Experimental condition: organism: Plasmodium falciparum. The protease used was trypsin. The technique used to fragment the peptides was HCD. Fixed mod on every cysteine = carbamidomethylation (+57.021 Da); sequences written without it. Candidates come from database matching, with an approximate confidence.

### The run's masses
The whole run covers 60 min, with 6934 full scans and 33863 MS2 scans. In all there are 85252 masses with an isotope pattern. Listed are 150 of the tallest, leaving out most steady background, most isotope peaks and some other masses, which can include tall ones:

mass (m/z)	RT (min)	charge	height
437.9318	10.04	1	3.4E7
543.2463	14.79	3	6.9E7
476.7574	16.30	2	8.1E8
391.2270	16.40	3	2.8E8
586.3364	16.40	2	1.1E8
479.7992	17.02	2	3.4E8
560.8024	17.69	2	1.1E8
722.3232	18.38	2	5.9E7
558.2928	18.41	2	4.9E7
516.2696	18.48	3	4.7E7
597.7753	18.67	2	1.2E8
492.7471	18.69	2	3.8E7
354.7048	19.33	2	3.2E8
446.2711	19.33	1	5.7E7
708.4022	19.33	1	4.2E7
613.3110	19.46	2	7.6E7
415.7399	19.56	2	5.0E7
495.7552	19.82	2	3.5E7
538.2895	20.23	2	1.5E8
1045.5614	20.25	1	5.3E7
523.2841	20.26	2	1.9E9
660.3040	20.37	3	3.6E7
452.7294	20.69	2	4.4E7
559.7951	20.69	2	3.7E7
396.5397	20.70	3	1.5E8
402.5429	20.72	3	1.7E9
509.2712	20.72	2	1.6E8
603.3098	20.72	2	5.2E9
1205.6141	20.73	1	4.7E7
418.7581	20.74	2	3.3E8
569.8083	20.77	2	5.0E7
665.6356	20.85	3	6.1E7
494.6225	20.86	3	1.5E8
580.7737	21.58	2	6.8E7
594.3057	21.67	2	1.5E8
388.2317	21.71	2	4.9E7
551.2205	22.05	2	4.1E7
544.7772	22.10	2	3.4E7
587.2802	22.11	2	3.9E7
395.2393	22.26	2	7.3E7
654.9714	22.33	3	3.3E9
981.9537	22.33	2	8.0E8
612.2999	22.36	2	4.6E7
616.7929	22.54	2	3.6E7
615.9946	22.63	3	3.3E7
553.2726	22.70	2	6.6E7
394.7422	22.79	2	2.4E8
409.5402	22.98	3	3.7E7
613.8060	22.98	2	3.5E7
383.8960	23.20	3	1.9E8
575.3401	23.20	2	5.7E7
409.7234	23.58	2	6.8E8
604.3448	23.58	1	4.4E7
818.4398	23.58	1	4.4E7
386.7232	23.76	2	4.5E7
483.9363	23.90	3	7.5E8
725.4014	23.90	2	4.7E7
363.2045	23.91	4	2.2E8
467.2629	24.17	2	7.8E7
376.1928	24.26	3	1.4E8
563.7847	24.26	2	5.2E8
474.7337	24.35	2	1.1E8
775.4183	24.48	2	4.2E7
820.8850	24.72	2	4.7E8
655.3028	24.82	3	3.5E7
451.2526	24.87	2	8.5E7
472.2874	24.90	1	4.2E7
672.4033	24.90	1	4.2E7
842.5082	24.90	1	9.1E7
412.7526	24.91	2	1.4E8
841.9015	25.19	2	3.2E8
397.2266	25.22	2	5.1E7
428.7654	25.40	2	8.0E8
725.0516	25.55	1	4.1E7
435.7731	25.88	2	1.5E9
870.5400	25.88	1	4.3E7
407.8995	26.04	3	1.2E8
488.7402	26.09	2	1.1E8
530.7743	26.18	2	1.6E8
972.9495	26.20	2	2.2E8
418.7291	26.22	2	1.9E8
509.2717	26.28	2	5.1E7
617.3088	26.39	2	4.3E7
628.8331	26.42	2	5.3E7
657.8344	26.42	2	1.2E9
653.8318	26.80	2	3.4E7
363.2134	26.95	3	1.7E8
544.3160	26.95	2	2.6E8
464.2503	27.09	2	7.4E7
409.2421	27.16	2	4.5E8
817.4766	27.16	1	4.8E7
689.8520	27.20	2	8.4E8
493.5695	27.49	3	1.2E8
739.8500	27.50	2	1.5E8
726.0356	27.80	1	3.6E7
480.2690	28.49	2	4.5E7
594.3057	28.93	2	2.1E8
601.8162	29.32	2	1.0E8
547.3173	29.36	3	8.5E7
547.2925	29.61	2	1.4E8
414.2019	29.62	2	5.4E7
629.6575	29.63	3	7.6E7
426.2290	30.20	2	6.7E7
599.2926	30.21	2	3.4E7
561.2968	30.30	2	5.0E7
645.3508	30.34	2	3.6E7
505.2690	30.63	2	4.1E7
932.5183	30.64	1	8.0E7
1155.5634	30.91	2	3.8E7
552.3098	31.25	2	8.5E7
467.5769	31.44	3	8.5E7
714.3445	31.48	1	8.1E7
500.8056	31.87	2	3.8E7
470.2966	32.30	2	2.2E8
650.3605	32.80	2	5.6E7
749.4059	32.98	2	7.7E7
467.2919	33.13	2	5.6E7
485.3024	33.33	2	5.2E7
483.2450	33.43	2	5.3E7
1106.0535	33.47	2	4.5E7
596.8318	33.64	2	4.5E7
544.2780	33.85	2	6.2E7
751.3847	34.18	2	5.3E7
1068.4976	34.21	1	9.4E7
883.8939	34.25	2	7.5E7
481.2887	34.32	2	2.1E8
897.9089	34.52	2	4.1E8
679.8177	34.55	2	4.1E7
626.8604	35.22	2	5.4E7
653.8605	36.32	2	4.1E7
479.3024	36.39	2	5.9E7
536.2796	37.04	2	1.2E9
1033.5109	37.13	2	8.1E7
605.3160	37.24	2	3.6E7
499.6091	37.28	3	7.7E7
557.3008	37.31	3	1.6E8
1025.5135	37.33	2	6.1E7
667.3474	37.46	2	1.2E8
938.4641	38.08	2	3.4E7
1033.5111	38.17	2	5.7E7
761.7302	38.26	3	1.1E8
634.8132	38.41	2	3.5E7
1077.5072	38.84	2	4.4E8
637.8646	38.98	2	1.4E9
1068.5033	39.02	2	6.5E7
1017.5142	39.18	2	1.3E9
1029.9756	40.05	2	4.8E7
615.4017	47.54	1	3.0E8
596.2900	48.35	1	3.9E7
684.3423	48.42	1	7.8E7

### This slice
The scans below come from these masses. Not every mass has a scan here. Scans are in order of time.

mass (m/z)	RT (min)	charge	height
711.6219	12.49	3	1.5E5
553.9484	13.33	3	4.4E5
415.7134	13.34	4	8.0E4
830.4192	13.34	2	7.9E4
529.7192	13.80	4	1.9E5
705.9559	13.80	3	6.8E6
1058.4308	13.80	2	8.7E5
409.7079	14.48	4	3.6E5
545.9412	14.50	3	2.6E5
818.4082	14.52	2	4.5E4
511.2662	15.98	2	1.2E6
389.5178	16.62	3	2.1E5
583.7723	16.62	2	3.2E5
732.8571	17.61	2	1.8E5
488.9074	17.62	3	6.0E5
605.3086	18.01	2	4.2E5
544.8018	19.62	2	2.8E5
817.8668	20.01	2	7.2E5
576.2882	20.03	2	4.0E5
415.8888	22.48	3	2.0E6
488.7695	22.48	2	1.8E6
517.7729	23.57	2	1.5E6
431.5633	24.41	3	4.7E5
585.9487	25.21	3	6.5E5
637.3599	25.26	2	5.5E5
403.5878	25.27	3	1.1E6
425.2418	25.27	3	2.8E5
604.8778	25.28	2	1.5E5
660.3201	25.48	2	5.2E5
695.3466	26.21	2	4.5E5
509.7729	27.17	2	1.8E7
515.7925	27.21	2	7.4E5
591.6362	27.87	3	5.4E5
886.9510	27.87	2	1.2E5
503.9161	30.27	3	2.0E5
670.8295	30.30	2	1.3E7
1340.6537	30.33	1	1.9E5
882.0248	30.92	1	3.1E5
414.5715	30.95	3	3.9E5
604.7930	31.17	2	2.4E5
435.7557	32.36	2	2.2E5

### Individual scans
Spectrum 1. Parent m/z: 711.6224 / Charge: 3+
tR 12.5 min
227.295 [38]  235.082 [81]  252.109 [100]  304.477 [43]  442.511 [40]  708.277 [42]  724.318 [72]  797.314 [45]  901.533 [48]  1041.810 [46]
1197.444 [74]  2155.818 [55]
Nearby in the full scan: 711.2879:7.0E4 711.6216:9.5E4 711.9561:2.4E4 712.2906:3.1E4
Proposed peptide: NHEESNANM[Oxidation]NNHNSFNDK with an M+1 precursor - 50% / NHEESNANMNNH[Oxidation]NSFNDK with an M+1 precursor - 10%
Too few site-determining ions to place the modification firmly.
Assignments (top candidate): 252.11: b(2), 235.08: b(2)-17, 724.32: y(6)

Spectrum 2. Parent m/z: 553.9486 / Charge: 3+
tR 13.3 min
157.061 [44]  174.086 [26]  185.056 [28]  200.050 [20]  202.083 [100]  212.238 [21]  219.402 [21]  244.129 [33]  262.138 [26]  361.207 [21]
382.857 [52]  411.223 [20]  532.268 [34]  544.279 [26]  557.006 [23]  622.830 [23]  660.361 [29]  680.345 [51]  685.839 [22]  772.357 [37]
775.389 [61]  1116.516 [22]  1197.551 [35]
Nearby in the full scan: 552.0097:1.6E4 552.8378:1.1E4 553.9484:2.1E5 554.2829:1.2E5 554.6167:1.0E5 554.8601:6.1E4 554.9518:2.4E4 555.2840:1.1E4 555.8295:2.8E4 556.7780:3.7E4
Proposed peptide: SNVDKNNIDKGNVDK - 99%
Assignments: 202.08: b(2), 775.39: y(7), 680.35: y(12)^2, 772.36: b(7), 532.27: y(5), 244.13: y(2)-18, 660.36: y(6), 185.06: b(2)-17, 544.28: b(5), 262.14: y(2), 174.09: a(2), 622.83: y(11)^2, 361.21: y(3)

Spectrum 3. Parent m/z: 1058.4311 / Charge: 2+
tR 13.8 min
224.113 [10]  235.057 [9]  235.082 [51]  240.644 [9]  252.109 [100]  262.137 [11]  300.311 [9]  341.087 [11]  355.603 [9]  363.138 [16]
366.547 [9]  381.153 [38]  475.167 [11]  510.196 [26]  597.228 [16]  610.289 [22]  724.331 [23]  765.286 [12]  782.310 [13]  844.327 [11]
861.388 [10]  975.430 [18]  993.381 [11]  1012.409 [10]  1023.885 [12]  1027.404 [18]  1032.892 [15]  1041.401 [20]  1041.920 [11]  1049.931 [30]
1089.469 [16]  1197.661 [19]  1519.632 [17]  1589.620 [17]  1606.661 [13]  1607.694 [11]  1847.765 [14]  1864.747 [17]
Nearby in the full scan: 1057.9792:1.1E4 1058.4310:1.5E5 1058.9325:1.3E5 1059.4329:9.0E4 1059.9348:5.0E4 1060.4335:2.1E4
Proposed peptide: NHEESNANMNNHNSFNDK - 99%
Assignments: 252.11: b(2), 235.08: b(2)-17, 381.15: b(3), 1049.93: parent-17^2, 510.20: b(4), 724.33: y(6), 610.29: y(5), 1027.40: b(9), 975.43: y(8), 1589.62: y(14)-17, 1519.63: y(13), 1864.75: y(16), 597.23: b(5), 1089.47: y(9), 363.14: b(3)-18, 1606.66: y(14), 782.31: b(7), 765.29: b(7)-17, 262.14: y(2), 224.11: a(2), 861.39: y(7)

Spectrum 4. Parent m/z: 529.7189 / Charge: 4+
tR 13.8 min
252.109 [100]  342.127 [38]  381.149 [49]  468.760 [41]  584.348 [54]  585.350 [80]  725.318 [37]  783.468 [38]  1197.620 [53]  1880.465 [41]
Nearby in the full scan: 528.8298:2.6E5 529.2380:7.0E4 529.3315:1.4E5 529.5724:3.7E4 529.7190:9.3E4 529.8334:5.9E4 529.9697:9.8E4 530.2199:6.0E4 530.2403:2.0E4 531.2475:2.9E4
Proposed peptide: NHEESNANMNNHNSFNDK - 60%
Assignments: 252.11: b(2), 381.15: b(3)

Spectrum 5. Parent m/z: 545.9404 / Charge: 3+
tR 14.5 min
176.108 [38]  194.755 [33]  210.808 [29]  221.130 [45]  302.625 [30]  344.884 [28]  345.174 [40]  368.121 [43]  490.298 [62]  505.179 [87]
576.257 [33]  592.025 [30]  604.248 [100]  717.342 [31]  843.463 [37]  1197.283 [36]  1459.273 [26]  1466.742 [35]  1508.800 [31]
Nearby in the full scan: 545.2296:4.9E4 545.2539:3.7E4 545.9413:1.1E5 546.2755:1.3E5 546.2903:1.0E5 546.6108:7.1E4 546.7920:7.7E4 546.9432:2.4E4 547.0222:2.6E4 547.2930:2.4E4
Proposed peptide: DDHHVISNEVNKTK - 90%
Assignments: 604.25: b(5), 505.18: b(4), 490.30: y(4), 368.12: b(3), 302.63: b(5)^2

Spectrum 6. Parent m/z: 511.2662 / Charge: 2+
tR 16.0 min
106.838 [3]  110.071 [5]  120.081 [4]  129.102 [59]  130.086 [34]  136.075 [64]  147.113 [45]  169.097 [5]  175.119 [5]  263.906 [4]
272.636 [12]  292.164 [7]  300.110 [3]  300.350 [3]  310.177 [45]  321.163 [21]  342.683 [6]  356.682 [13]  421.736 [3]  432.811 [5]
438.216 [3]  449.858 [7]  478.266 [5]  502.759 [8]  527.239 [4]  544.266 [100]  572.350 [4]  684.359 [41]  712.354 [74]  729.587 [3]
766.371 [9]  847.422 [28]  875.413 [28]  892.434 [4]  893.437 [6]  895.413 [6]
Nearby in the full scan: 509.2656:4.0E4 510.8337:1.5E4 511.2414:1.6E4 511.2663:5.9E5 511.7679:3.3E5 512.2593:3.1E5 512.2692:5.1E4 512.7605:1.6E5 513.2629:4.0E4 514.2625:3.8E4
Proposed peptide: CRLNPAYK - 85%
Assignments: 544.27: b(4), 712.35: b(6), 136.08: imm(Y), 129.10: y(1)-18, 147.11: y(1), 310.18: y(2), 684.36: a(6), 130.09: y(1)-17, 875.41: b(7), 847.42: a(7), 321.16: b(5)^2, 356.68: b(6)^2, 272.64: b(4)^2, 292.16: y(2)-18, 478.27: y(4), 169.10: internal PA, 527.24: b(4)-17, 300.11: b(2)-17, 438.22: b(7)^2

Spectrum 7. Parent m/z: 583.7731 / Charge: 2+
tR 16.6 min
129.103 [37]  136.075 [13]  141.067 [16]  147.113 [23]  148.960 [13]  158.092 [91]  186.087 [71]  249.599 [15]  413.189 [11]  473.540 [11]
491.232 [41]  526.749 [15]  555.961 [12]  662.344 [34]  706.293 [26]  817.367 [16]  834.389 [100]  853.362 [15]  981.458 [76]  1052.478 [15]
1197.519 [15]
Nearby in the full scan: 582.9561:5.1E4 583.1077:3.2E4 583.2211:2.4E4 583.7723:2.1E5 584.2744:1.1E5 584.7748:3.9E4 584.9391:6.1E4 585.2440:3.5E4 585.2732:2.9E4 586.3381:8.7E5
Proposed peptide: NAFGDMNNRK - 99%
Assignments: 834.39: y(7), 158.09: a(2), 981.46: y(8), 186.09: b(2), 491.23: y(8)^2, 129.10: y(1)-18, 662.34: y(5), 147.11: y(1), 817.37: y(7)-17, 526.75: y(9)^2, 1052.48: y(9)

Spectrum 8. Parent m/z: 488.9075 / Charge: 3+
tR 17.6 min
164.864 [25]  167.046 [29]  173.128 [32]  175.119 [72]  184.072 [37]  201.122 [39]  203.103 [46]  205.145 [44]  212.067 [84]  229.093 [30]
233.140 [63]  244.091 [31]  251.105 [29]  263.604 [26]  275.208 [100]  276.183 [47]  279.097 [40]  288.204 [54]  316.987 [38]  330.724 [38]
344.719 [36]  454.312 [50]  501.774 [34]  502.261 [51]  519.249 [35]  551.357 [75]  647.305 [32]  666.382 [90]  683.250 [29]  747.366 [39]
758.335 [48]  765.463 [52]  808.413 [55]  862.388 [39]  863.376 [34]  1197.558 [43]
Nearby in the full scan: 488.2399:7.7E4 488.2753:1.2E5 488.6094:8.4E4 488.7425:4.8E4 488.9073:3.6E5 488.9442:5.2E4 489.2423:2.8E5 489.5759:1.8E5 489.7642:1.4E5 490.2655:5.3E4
Proposed peptide: NNNNNEVDYIKK - 90%
Assignments: 275.21: y(2), 666.38: y(5), 212.07: b(2)-17, 551.36: y(4), 765.46: y(6), 276.18: y(4)^2, 229.09: b(2), 683.25: b(6)-17

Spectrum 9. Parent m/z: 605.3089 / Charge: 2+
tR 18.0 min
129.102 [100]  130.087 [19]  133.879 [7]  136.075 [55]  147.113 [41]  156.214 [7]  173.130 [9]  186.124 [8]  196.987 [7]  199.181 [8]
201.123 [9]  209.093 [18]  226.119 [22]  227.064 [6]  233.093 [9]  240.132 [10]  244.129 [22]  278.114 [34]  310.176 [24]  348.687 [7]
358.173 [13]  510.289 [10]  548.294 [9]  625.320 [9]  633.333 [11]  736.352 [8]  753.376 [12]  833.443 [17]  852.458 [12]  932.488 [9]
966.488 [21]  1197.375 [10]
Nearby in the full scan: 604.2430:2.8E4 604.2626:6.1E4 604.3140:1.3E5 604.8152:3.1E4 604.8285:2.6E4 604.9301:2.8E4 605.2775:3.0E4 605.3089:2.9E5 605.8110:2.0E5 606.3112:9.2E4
Proposed peptide: DKNVQDSIYK - 99%
Assignments: 129.10: y(1)-18, 136.08: imm(Y), 147.11: y(1), 310.18: y(2), 244.13: b(2), 226.12: b(2)-18, 966.49: y(8), 130.09: y(1)-17, 358.17: b(3), 753.38: y(6), 510.29: y(4), 173.13: internal SI-28, 625.32: y(5), 201.12: internal SI, 736.35: y(6)-17

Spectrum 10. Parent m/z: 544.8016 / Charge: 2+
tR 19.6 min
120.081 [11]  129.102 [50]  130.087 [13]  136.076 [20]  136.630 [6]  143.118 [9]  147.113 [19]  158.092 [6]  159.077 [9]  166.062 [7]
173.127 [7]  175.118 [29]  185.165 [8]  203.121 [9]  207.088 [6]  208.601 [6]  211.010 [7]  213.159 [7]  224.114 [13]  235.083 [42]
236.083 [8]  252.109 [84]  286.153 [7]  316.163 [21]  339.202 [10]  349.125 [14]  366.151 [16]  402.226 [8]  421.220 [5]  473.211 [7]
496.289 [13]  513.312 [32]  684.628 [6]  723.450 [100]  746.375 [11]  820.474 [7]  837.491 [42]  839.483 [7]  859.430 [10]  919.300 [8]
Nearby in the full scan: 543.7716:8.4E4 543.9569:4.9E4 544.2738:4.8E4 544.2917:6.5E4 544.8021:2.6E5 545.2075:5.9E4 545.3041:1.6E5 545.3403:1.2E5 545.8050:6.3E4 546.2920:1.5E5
Proposed peptide: NHNPIPIQR - 99%
Assignments: 723.45: y(6), 252.11: b(2), 837.49: y(7), 235.08: b(2)-17, 513.31: y(4), 175.12: y(1), 366.15: b(3), 349.13: b(3)-17, 224.11: a(2), 496.29: y(4)-17, 339.20: internal PIQ, 286.15: y(2)-17, 158.09: y(1)-17

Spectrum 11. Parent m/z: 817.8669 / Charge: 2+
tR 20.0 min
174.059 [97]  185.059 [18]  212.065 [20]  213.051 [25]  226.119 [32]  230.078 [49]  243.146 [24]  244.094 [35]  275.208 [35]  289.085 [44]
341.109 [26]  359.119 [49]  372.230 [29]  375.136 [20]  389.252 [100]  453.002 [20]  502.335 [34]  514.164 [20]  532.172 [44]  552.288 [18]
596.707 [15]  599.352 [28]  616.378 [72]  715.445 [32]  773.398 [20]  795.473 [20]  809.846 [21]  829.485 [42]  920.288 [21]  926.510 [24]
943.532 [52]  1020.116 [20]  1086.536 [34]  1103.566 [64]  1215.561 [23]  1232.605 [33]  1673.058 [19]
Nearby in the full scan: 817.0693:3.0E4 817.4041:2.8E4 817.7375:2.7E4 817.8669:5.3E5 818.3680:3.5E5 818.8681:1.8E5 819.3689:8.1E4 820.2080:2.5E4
Proposed peptide: [Acetyl]-MDNECNNVNINKK - 99%
Assignments: 389.25: y(3), 174.06: b(1), 616.38: y(5), 1103.57: y(9), 943.53: y(8), 230.08: internal DN, 359.12: internal DNE, 289.09: b(2), 532.17: b(4), 829.49: y(7), 244.09: internal NE, 275.21: y(2), 1086.54: y(9)-17, 502.34: y(4), 1232.61: y(10), 715.45: y(6), 599.35: y(5)-17, 341.11: internal DNE-18, 243.15: internal NK, 926.51: y(8)-17, 920.29: b(7), 375.14: a(3), 514.16: b(4)-18, 552.29: y(9)^2

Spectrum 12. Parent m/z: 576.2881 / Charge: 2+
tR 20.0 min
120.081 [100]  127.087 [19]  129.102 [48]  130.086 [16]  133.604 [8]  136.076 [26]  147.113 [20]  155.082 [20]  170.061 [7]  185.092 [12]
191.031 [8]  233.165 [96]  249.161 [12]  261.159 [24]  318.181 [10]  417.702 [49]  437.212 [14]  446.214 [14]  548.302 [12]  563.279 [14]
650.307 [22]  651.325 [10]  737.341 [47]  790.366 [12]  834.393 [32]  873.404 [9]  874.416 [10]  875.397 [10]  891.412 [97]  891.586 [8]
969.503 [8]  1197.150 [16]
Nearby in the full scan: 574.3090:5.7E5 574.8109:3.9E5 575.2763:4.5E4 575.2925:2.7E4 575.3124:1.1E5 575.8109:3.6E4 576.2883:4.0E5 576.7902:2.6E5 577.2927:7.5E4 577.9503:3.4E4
Proposed peptide: LFGPSSSNNTK - 99%
Assignments: 120.08: imm(F), 891.41: y(9), 233.17: a(2), 417.70: y(8)^2, 129.10: y(1)-18, 737.34: y(7), 834.39: y(8), 261.16: b(2), 650.31: y(6), 155.08: internal GP, 147.11: y(1), 127.09: internal GP-28, 130.09: y(1)-17, 437.21: y(9)-18^2, 563.28: y(5), 446.21: y(9)^2, 790.37: b(8), 185.09: internal PS, 318.18: b(3), 873.40: y(9)-18

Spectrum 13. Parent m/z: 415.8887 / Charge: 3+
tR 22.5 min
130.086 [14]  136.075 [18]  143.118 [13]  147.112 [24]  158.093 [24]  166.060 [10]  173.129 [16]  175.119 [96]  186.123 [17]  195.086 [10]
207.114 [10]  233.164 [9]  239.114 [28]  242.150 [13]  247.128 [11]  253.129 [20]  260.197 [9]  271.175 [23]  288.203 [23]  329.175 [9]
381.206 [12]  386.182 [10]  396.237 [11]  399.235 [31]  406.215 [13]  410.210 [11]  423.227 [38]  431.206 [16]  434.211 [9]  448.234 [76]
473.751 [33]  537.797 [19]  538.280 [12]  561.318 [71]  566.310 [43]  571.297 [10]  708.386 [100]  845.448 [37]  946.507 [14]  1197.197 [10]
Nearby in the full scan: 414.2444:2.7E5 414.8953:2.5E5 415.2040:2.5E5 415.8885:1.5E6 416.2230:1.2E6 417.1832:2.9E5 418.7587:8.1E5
Proposed peptide: NGKTHFLCLR - 99%
Assignments: 708.39: y(5), 175.12: y(1), 448.23: y(3), 561.32: y(4), 566.31: y(9)^2, 423.23: y(6)^2, 845.45: y(6), 473.75: y(7)^2, 239.11: internal TH, 158.09: y(1)-17, 288.20: y(2), 271.18: y(2)-17, 537.80: y(8)^2, 186.12: internal GK, 431.21: y(3)-17, 410.21: parent-17^3, 386.18: internal THF

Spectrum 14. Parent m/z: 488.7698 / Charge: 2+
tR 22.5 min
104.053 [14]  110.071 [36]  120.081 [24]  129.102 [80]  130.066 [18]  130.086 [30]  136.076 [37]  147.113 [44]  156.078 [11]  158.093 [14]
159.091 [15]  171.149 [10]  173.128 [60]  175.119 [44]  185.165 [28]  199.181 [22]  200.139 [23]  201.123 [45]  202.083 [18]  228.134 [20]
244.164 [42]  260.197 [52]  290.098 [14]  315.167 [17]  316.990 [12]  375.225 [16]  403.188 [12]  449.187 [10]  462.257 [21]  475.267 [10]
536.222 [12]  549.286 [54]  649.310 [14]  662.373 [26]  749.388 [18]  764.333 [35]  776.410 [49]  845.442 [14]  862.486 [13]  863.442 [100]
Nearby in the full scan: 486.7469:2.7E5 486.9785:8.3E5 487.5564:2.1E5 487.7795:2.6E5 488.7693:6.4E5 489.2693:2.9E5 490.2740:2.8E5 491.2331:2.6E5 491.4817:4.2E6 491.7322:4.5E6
Proposed peptide: ISNISSDLK - 99%
Assignments: 863.44: y(8), 129.10: y(1)-18, 173.13: a(2), 549.29: y(5), 260.20: y(2), 776.41: y(7), 201.12: b(2), 147.11: y(1), 130.09: y(1)-17, 662.37: y(6), 200.14: internal NI-28, 462.26: y(4), 228.13: internal NI, 202.08: internal SN, 315.17: b(3), 375.23: y(3), 290.10: internal SSD, 845.44: y(8)-18

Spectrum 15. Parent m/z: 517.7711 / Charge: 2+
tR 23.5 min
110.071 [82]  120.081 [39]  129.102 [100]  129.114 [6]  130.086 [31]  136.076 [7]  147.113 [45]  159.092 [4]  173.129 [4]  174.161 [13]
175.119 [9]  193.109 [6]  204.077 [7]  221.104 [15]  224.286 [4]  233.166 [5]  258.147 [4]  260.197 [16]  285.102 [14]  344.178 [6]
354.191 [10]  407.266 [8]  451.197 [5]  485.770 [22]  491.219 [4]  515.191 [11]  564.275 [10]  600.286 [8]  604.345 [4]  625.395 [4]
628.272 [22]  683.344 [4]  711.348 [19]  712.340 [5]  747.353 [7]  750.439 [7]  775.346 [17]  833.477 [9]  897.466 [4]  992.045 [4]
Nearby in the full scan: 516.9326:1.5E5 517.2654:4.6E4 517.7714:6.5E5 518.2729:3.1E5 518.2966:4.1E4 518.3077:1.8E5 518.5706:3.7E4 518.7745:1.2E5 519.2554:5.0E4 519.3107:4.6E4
Proposed peptide: HM[Oxidation]TEIFIK - 99%
Assignments: 129.10: y(1)-18, 110.07: imm(H), 147.11: y(1), 120.08: imm(F), 130.09: y(1)-17, 485.77: parent-64^2, 628.27: b(5), 711.35: b(6)-64, 775.35: b(6), 260.20: y(2), 221.10: b(2)-64, 285.10: b(2), 515.19: b(4), 564.28: b(5)-64, 833.48: y(7)-64, 407.27: y(3), 750.44: y(6), 747.35: a(6), 451.20: b(4)-64, 897.47: y(7), 491.22: internal M[Oxidation]TEI

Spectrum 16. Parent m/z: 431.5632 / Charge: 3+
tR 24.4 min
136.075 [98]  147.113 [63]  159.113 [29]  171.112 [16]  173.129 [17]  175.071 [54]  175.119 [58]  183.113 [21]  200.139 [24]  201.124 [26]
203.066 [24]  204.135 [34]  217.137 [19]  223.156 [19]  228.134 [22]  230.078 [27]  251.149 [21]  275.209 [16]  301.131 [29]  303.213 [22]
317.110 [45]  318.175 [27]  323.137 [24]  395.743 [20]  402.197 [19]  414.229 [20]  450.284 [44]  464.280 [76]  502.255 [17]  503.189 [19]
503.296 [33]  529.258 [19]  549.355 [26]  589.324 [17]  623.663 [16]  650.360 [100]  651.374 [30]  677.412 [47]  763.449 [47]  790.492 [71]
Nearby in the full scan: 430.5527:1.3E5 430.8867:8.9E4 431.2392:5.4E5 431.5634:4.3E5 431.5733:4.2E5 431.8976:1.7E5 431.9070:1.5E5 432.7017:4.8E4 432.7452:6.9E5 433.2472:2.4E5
Proposed peptide: DSYHLQVFKR - 99%
Assignments: 136.08: imm(Y), 464.28: y(7)^2, 790.49: y(6), 175.12: y(1), 175.07: a(2), 677.41: y(5), 450.28: y(3), 503.30: internal QVFK, 301.13: internal YH, 549.36: y(4), 203.07: b(2), 200.14: internal QV-28, 228.13: internal QV, 303.21: y(2), 251.15: internal HL, 503.19: b(4), 223.16: internal HL-28, 589.32: y(9)^2

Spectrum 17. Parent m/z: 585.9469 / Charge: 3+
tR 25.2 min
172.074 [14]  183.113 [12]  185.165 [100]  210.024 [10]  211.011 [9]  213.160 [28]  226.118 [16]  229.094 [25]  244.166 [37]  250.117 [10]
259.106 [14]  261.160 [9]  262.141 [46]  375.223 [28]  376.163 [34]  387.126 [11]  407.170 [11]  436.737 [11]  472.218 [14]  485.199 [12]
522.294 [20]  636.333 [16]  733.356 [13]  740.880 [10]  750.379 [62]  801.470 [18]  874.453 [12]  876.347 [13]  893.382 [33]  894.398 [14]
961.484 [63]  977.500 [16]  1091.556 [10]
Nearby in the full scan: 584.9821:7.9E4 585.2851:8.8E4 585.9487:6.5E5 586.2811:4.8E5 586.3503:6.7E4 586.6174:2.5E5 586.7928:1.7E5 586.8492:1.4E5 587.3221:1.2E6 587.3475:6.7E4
Proposed peptide: SGNYDKNNINNFIDK - 99%
Assignments: 750.38: y(6), 262.14: y(2), 376.16: internal NNF, 893.38: b(8), 375.22: y(3), 522.29: y(4), 977.50: y(8), 636.33: y(5), 259.11: b(3), 472.22: internal DKNN, 876.35: b(8)-17, 733.36: y(6)-17, 1091.56: y(9)

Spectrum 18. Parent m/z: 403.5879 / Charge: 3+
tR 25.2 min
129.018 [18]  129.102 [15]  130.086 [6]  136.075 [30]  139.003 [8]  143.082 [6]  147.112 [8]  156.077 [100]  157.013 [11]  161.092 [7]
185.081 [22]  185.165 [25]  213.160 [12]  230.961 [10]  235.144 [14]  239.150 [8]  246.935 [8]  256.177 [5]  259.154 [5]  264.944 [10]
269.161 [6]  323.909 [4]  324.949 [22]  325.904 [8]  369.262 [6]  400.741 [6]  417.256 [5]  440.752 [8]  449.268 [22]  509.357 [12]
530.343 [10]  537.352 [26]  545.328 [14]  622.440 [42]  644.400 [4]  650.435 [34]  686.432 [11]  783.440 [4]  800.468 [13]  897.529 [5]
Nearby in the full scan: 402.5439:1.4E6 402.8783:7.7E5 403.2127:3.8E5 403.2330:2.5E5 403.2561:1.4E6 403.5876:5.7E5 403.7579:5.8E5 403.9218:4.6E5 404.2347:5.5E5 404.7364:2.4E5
Proposed peptide: VLVPNGVIKNR - 99%
Assignments: 185.17: a(2), 449.27: y(8)^2, 800.47: y(7), 213.16: b(2), 686.43: y(6), 530.34: y(4), 440.75: y(8)-17^2, 400.74: y(7)^2, 417.26: y(3), 897.53: y(8), 783.44: y(7)-17

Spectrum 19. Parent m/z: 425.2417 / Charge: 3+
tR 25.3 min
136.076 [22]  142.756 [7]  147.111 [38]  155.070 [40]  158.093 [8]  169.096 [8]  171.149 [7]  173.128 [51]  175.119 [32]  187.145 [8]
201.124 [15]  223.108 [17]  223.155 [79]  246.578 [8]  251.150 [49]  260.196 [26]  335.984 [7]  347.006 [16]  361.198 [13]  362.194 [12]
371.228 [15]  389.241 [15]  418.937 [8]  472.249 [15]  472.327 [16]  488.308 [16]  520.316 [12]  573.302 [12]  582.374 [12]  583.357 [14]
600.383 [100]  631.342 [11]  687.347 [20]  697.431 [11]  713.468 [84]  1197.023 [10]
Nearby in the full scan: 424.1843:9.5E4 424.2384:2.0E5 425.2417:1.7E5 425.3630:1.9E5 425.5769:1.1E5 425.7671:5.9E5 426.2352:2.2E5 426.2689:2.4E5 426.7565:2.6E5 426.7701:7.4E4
Proposed peptide: SRIDTNVVELK - 99%
Assignments: 147.11: y(1), 260.20: y(2), 687.35: b(6), 488.31: y(4), 371.23: y(3)-18, 472.25: b(4), 389.24: y(3), 573.30: b(5)

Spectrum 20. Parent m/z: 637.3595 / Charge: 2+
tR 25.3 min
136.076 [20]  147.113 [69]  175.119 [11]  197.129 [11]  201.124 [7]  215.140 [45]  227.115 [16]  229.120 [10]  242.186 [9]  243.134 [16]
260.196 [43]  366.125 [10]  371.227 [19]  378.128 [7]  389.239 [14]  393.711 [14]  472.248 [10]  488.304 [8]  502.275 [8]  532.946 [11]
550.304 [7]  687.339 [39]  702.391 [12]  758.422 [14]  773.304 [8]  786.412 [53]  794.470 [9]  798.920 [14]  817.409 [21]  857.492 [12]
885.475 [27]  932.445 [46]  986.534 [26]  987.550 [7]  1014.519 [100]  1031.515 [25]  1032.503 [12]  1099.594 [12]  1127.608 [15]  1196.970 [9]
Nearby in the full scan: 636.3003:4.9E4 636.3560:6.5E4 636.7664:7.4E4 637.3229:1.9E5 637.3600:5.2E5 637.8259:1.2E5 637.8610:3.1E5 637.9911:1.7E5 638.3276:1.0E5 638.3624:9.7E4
Same neutral mass as scan 19, in a different charge state and at about the same time. Shared peaks include that scan's b(4), b(6), y(1), y(2), y(3) and y(4).
Proposed peptide: SRIDTNVVELK - 99%
Assignments: 1014.52: b(9), 147.11: y(1), 786.41: b(7), 215.14: internal EL-28, 260.20: y(2), 687.34: b(6), 885.48: b(8), 371.23: y(3)-18, 227.12: b(2)-17, 243.13: internal EL, 1127.61: b(10), 389.24: y(3), 393.71: b(7)^2, 229.12: internal ID, 472.25: b(4), 242.19: y(2)-18, 488.30: y(4), 201.12: internal ID-28

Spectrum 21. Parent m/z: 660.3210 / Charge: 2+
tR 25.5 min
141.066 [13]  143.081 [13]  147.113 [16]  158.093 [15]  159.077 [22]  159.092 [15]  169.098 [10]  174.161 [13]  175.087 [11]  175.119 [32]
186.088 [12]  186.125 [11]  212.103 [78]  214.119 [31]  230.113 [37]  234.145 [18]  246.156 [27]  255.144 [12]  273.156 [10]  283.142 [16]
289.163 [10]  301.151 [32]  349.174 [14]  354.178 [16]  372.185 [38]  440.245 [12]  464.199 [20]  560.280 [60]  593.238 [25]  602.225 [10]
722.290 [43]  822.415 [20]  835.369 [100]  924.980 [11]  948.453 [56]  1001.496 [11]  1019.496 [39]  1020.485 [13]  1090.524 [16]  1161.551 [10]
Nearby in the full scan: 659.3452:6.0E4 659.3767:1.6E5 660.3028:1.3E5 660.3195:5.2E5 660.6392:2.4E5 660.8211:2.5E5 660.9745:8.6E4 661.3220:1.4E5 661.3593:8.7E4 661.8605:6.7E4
Proposed peptide: ASAAAILEEDDSK - 99%
Assignments: 835.37: y(7), 212.10: b(3)-18, 948.45: y(8), 722.29: y(6), 1019.50: y(9), 372.19: b(5), 230.11: b(3), 301.15: b(4), 214.12: internal AAA, 593.24: y(5), 159.08: b(2), 464.20: y(4), 234.15: y(2), 1090.52: y(10), 283.14: b(4)-18, 147.11: y(1), 354.18: b(5)-18, 349.17: y(3), 141.07: b(2)-18, 143.08: internal AA, 273.16: a(4), 1161.55: y(11)

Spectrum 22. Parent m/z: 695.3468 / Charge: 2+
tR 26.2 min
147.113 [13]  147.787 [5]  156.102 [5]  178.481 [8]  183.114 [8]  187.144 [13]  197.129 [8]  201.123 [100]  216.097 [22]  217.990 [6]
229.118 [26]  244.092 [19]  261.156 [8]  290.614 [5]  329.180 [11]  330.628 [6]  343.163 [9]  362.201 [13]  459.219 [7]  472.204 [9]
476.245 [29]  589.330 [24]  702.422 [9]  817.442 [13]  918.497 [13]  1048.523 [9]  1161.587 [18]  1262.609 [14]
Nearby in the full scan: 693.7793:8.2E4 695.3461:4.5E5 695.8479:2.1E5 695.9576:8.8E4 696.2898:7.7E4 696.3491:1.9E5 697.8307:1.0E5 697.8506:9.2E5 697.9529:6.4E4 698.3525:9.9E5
Proposed peptide: DINETDIINTNK - 99%
Assignments: 201.12: a(2), 476.25: y(4), 229.12: b(2), 589.33: y(5), 216.10: internal NT, 244.09: internal NE, 1161.59: y(10), 362.20: y(3), 817.44: y(7), 918.50: y(8), 147.11: y(1), 329.18: internal INT, 343.16: b(3), 702.42: y(6), 472.20: b(4), 261.16: y(2), 459.22: y(4)-17

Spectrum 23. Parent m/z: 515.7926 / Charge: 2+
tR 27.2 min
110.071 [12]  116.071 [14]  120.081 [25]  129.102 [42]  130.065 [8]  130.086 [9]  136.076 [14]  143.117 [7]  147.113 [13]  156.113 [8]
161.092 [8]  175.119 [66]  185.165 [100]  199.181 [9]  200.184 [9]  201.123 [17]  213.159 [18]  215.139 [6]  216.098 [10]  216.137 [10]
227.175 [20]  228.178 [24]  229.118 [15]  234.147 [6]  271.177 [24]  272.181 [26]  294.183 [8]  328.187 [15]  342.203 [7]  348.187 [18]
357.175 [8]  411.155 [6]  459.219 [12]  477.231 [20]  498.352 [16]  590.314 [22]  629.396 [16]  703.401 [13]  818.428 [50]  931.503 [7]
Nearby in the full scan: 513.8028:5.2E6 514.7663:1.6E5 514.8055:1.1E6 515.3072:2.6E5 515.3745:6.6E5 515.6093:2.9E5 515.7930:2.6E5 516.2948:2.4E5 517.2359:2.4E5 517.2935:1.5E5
Proposed peptide: VIDIIENSK - 99%
Assignments: 185.17: a(2), 818.43: y(7), 129.10: y(1)-18, 590.31: y(5), 477.23: y(4), 227.18: internal II, 213.16: b(2), 348.19: y(3), 201.12: internal ID-28, 328.19: b(3), 229.12: internal ID, 703.40: y(6), 147.11: y(1), 459.22: y(4)-18, 216.14: y(2)-18, 130.09: y(1)-17, 199.18: internal II-28, 357.18: internal IEN, 931.50: y(8), 342.20: internal IDI, 234.15: y(2)

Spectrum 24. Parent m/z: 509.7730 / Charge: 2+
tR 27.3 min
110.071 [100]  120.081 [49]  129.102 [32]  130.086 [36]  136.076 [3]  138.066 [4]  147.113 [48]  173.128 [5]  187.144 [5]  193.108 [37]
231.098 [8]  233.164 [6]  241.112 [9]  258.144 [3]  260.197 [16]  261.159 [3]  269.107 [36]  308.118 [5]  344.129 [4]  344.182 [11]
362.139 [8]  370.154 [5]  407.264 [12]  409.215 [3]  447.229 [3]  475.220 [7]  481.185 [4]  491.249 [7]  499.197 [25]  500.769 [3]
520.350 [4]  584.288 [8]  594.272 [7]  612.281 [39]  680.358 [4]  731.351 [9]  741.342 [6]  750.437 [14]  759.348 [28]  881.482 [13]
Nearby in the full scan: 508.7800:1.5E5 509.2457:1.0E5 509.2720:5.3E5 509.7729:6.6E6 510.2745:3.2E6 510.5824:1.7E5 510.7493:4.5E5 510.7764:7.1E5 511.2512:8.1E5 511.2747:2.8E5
Relative to scan 15, the neutral mass is about 16.00 Da lighter. The peaks in common include that scan's y(1), y(2), y(3) and y(6). Moved by the same mass: scan 15's b(2) to 269.11, b(4) to 499.20, b(5) to 612.28, b(6) to 759.35, y(7) to 881.48.
Proposed peptide: HMTEIFIK - 99%
Assignments: 110.07: imm(H), 120.08: imm(F), 147.11: y(1), 612.28: b(5), 130.09: y(1)-17, 269.11: b(2), 129.10: y(1)-18, 759.35: b(6), 499.20: b(4), 260.20: y(2), 750.44: y(6), 881.48: y(7), 407.26: y(3), 344.18: internal TEI, 241.11: a(2), 731.35: a(6), 231.10: internal TE, 584.29: a(5), 362.14: internal MTE, 475.22: internal MTEI, 594.27: b(5)-18, 491.25: internal TEIF, 233.16: internal IF-28, 741.34: b(6)-18, 370.15: b(3), 520.35: y(4), 344.13: internal MTE-18, 481.19: b(4)-18, 261.16: internal IF, 500.77: parent-18^2

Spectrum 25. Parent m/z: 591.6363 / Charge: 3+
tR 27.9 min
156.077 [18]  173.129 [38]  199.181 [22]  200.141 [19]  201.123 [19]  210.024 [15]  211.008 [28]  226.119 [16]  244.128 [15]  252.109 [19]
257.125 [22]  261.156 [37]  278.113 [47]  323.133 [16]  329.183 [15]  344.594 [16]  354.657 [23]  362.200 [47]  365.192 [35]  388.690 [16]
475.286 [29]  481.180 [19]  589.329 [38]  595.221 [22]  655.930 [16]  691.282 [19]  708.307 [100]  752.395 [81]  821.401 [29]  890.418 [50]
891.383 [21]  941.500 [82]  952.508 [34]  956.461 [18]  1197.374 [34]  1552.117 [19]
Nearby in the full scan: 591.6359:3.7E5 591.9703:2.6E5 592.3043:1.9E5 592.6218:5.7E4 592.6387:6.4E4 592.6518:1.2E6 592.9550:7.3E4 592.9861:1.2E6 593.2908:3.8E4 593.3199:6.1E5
Proposed peptide: INHNNDISIYNITNK - 99%
Assignments: 708.31: b(6), 752.40: y(6), 890.42: b(8)-18, 278.11: internal YN, 362.20: y(3), 173.13: internal IS-28, 589.33: y(5), 261.16: y(2), 365.19: b(3), 952.51: y(8), 821.40: b(7), 475.29: y(4), 354.66: b(6)^2, 891.38: b(8)-17, 201.12: internal IS, 252.11: internal NH, 481.18: internal HNND, 200.14: a(2), 691.28: b(6)-17, 329.18: internal NIT, 244.13: y(2)-17

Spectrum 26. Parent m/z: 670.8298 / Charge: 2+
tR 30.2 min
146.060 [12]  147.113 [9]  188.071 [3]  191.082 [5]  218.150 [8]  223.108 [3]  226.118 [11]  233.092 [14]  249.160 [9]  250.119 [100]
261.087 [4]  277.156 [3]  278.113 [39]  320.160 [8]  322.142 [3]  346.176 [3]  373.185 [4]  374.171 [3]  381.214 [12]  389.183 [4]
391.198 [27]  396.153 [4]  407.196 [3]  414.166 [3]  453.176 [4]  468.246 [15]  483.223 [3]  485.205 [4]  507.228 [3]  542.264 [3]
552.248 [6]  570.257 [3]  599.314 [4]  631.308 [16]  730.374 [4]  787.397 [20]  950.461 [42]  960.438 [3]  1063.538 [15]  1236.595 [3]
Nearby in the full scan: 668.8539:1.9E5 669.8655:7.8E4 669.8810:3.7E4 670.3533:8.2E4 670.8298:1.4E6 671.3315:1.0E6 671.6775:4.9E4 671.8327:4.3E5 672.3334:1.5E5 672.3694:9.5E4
Proposed peptide: NYIYGVYSYAK - 99%
Assignments: 250.12: a(2), 950.46: y(8), 278.11: b(2), 391.20: b(3), 787.40: y(7), 631.31: y(5), 1063.54: y(9), 468.25: y(4), 381.21: y(3), 147.11: y(1), 249.16: internal YI-28, 218.15: y(2), 320.16: internal YGV, 396.15: internal YSY-18, 373.19: b(3)-18, 485.21: internal YSYA, 730.37: y(6), 261.09: b(2)-17, 960.44: b(8), 374.17: b(3)-17, 414.17: internal YSY, 483.22: internal YGVY, 277.16: internal YI, 322.14: internal SYA

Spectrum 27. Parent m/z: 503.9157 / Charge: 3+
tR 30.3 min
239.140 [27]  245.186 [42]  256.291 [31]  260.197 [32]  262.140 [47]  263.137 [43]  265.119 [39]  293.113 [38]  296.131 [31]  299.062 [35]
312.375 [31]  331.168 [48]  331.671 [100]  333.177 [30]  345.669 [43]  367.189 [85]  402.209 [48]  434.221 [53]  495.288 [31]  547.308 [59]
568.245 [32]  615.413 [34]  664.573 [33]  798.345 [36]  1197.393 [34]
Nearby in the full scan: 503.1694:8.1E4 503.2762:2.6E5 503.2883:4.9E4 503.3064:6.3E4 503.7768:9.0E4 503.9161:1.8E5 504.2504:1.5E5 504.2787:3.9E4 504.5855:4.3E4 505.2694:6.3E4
Proposed peptide: AGSHGASFTFLTADK - 90%
Assignments: 547.31: y(5), 434.22: y(4), 262.14: y(2), 798.35: b(9)-18, 568.25: b(7), 333.18: y(3)

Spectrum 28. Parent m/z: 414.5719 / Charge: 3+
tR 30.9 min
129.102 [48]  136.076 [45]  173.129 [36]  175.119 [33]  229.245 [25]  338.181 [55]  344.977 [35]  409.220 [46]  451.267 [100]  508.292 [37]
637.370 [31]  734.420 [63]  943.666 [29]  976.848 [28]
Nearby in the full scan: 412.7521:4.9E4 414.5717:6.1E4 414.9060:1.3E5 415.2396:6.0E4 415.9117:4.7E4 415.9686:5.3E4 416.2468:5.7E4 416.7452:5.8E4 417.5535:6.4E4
Proposed peptide: ASLHVPSVLYR - 99%
Assignments: 451.27: y(3), 734.42: y(6), 338.18: y(2), 409.22: b(4), 136.08: imm(Y), 508.29: b(5), 175.12: y(1), 637.37: y(5)

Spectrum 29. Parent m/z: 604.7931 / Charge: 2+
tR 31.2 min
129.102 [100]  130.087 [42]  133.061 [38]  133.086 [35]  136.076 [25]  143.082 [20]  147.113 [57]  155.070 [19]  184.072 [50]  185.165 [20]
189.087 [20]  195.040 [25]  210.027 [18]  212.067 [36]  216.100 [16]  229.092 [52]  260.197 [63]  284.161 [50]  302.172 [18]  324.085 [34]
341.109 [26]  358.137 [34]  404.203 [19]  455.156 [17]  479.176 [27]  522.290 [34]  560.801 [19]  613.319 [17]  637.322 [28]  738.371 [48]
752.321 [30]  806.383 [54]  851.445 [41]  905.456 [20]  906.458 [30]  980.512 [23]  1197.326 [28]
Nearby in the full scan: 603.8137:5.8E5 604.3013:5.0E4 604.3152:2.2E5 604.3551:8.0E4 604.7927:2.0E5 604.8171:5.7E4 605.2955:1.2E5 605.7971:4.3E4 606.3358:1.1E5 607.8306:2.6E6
Proposed peptide: NNELTDFDIK - 99%
Assignments: 129.10: y(1)-18, 260.20: y(2), 147.11: y(1), 229.09: b(2), 738.37: y(6), 130.09: y(1)-17, 851.45: y(7), 212.07: b(2)-17, 358.14: b(3), 522.29: y(4), 637.32: y(5), 479.18: internal TDFD, 341.11: b(3)-17, 980.51: y(8)

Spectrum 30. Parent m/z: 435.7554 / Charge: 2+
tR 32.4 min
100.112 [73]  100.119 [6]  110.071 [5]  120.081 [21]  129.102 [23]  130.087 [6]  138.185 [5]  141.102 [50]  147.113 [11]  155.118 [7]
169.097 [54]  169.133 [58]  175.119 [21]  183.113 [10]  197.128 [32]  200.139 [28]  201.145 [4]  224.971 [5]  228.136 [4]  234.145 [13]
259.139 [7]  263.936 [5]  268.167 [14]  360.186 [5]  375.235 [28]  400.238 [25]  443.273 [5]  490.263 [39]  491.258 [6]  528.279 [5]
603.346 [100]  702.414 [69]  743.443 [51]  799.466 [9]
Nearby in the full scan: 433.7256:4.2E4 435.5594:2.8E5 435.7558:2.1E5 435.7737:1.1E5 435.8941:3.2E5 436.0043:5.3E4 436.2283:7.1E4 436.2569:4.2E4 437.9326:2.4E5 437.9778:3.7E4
Proposed peptide: APVIDVTR - 99%
Assignments: 603.35: y(5), 702.41: y(6), 169.13: internal PV-28, 169.10: b(2), 141.10: a(2), 490.26: y(4), 197.13: internal PV, 375.24: y(3), 400.24: y(7)^2, 175.12: y(1), 268.17: b(3), 799.47: y(7), 259.14: y(2)-17

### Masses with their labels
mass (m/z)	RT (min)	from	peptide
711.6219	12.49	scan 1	NHEESNANM[Oxidation]NNHNSFNDK with an M+1 precursor (only a guess)
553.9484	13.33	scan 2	SNVDKNNIDKGNVDK
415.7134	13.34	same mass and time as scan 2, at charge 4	SNVDKNNIDKGNVDK
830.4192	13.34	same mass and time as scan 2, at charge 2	SNVDKNNIDKGNVDK
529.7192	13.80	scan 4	NHEESNANMNNHNSFNDK (uncertain)
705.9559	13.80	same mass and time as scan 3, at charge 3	NHEESNANMNNHNSFNDK
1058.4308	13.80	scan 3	NHEESNANMNNHNSFNDK
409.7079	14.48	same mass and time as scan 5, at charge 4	DDHHVISNEVNKTK
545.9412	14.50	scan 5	DDHHVISNEVNKTK
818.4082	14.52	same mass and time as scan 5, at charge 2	DDHHVISNEVNKTK
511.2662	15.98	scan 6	CRLNPAYK
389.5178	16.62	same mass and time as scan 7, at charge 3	NAFGDMNNRK
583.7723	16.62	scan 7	NAFGDMNNRK
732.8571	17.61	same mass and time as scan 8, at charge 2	NNNNNEVDYIKK
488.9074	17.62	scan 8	NNNNNEVDYIKK
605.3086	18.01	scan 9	DKNVQDSIYK
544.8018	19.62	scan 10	NHNPIPIQR
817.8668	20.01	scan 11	[Acetyl]-MDNECNNVNINKK
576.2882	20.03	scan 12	LFGPSSSNNTK
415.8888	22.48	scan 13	NGKTHFLCLR
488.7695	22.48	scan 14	ISNISSDLK
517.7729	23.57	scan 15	HM[Oxidation]TEIFIK
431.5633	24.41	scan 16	DSYHLQVFKR
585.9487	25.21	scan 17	SGNYDKNNINNFIDK
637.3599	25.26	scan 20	SRIDTNVVELK
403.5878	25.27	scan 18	VLVPNGVIKNR
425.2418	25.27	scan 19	SRIDTNVVELK
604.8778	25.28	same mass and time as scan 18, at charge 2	VLVPNGVIKNR
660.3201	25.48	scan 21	ASAAAILEEDDSK
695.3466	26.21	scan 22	DINETDIINTNK
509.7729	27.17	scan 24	HMTEIFIK
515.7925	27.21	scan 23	VIDIIENSK
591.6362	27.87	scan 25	INHNNDISIYNITNK
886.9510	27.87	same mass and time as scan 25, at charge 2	INHNNDISIYNITNK
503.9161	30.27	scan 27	AGSHGASFTFLTADK
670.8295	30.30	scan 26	NYIYGVYSYAK
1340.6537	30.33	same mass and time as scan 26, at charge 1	NYIYGVYSYAK
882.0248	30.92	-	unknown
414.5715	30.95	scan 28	ASLHVPSVLYR
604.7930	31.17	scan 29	NNELTDFDIK
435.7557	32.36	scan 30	APVIDVTR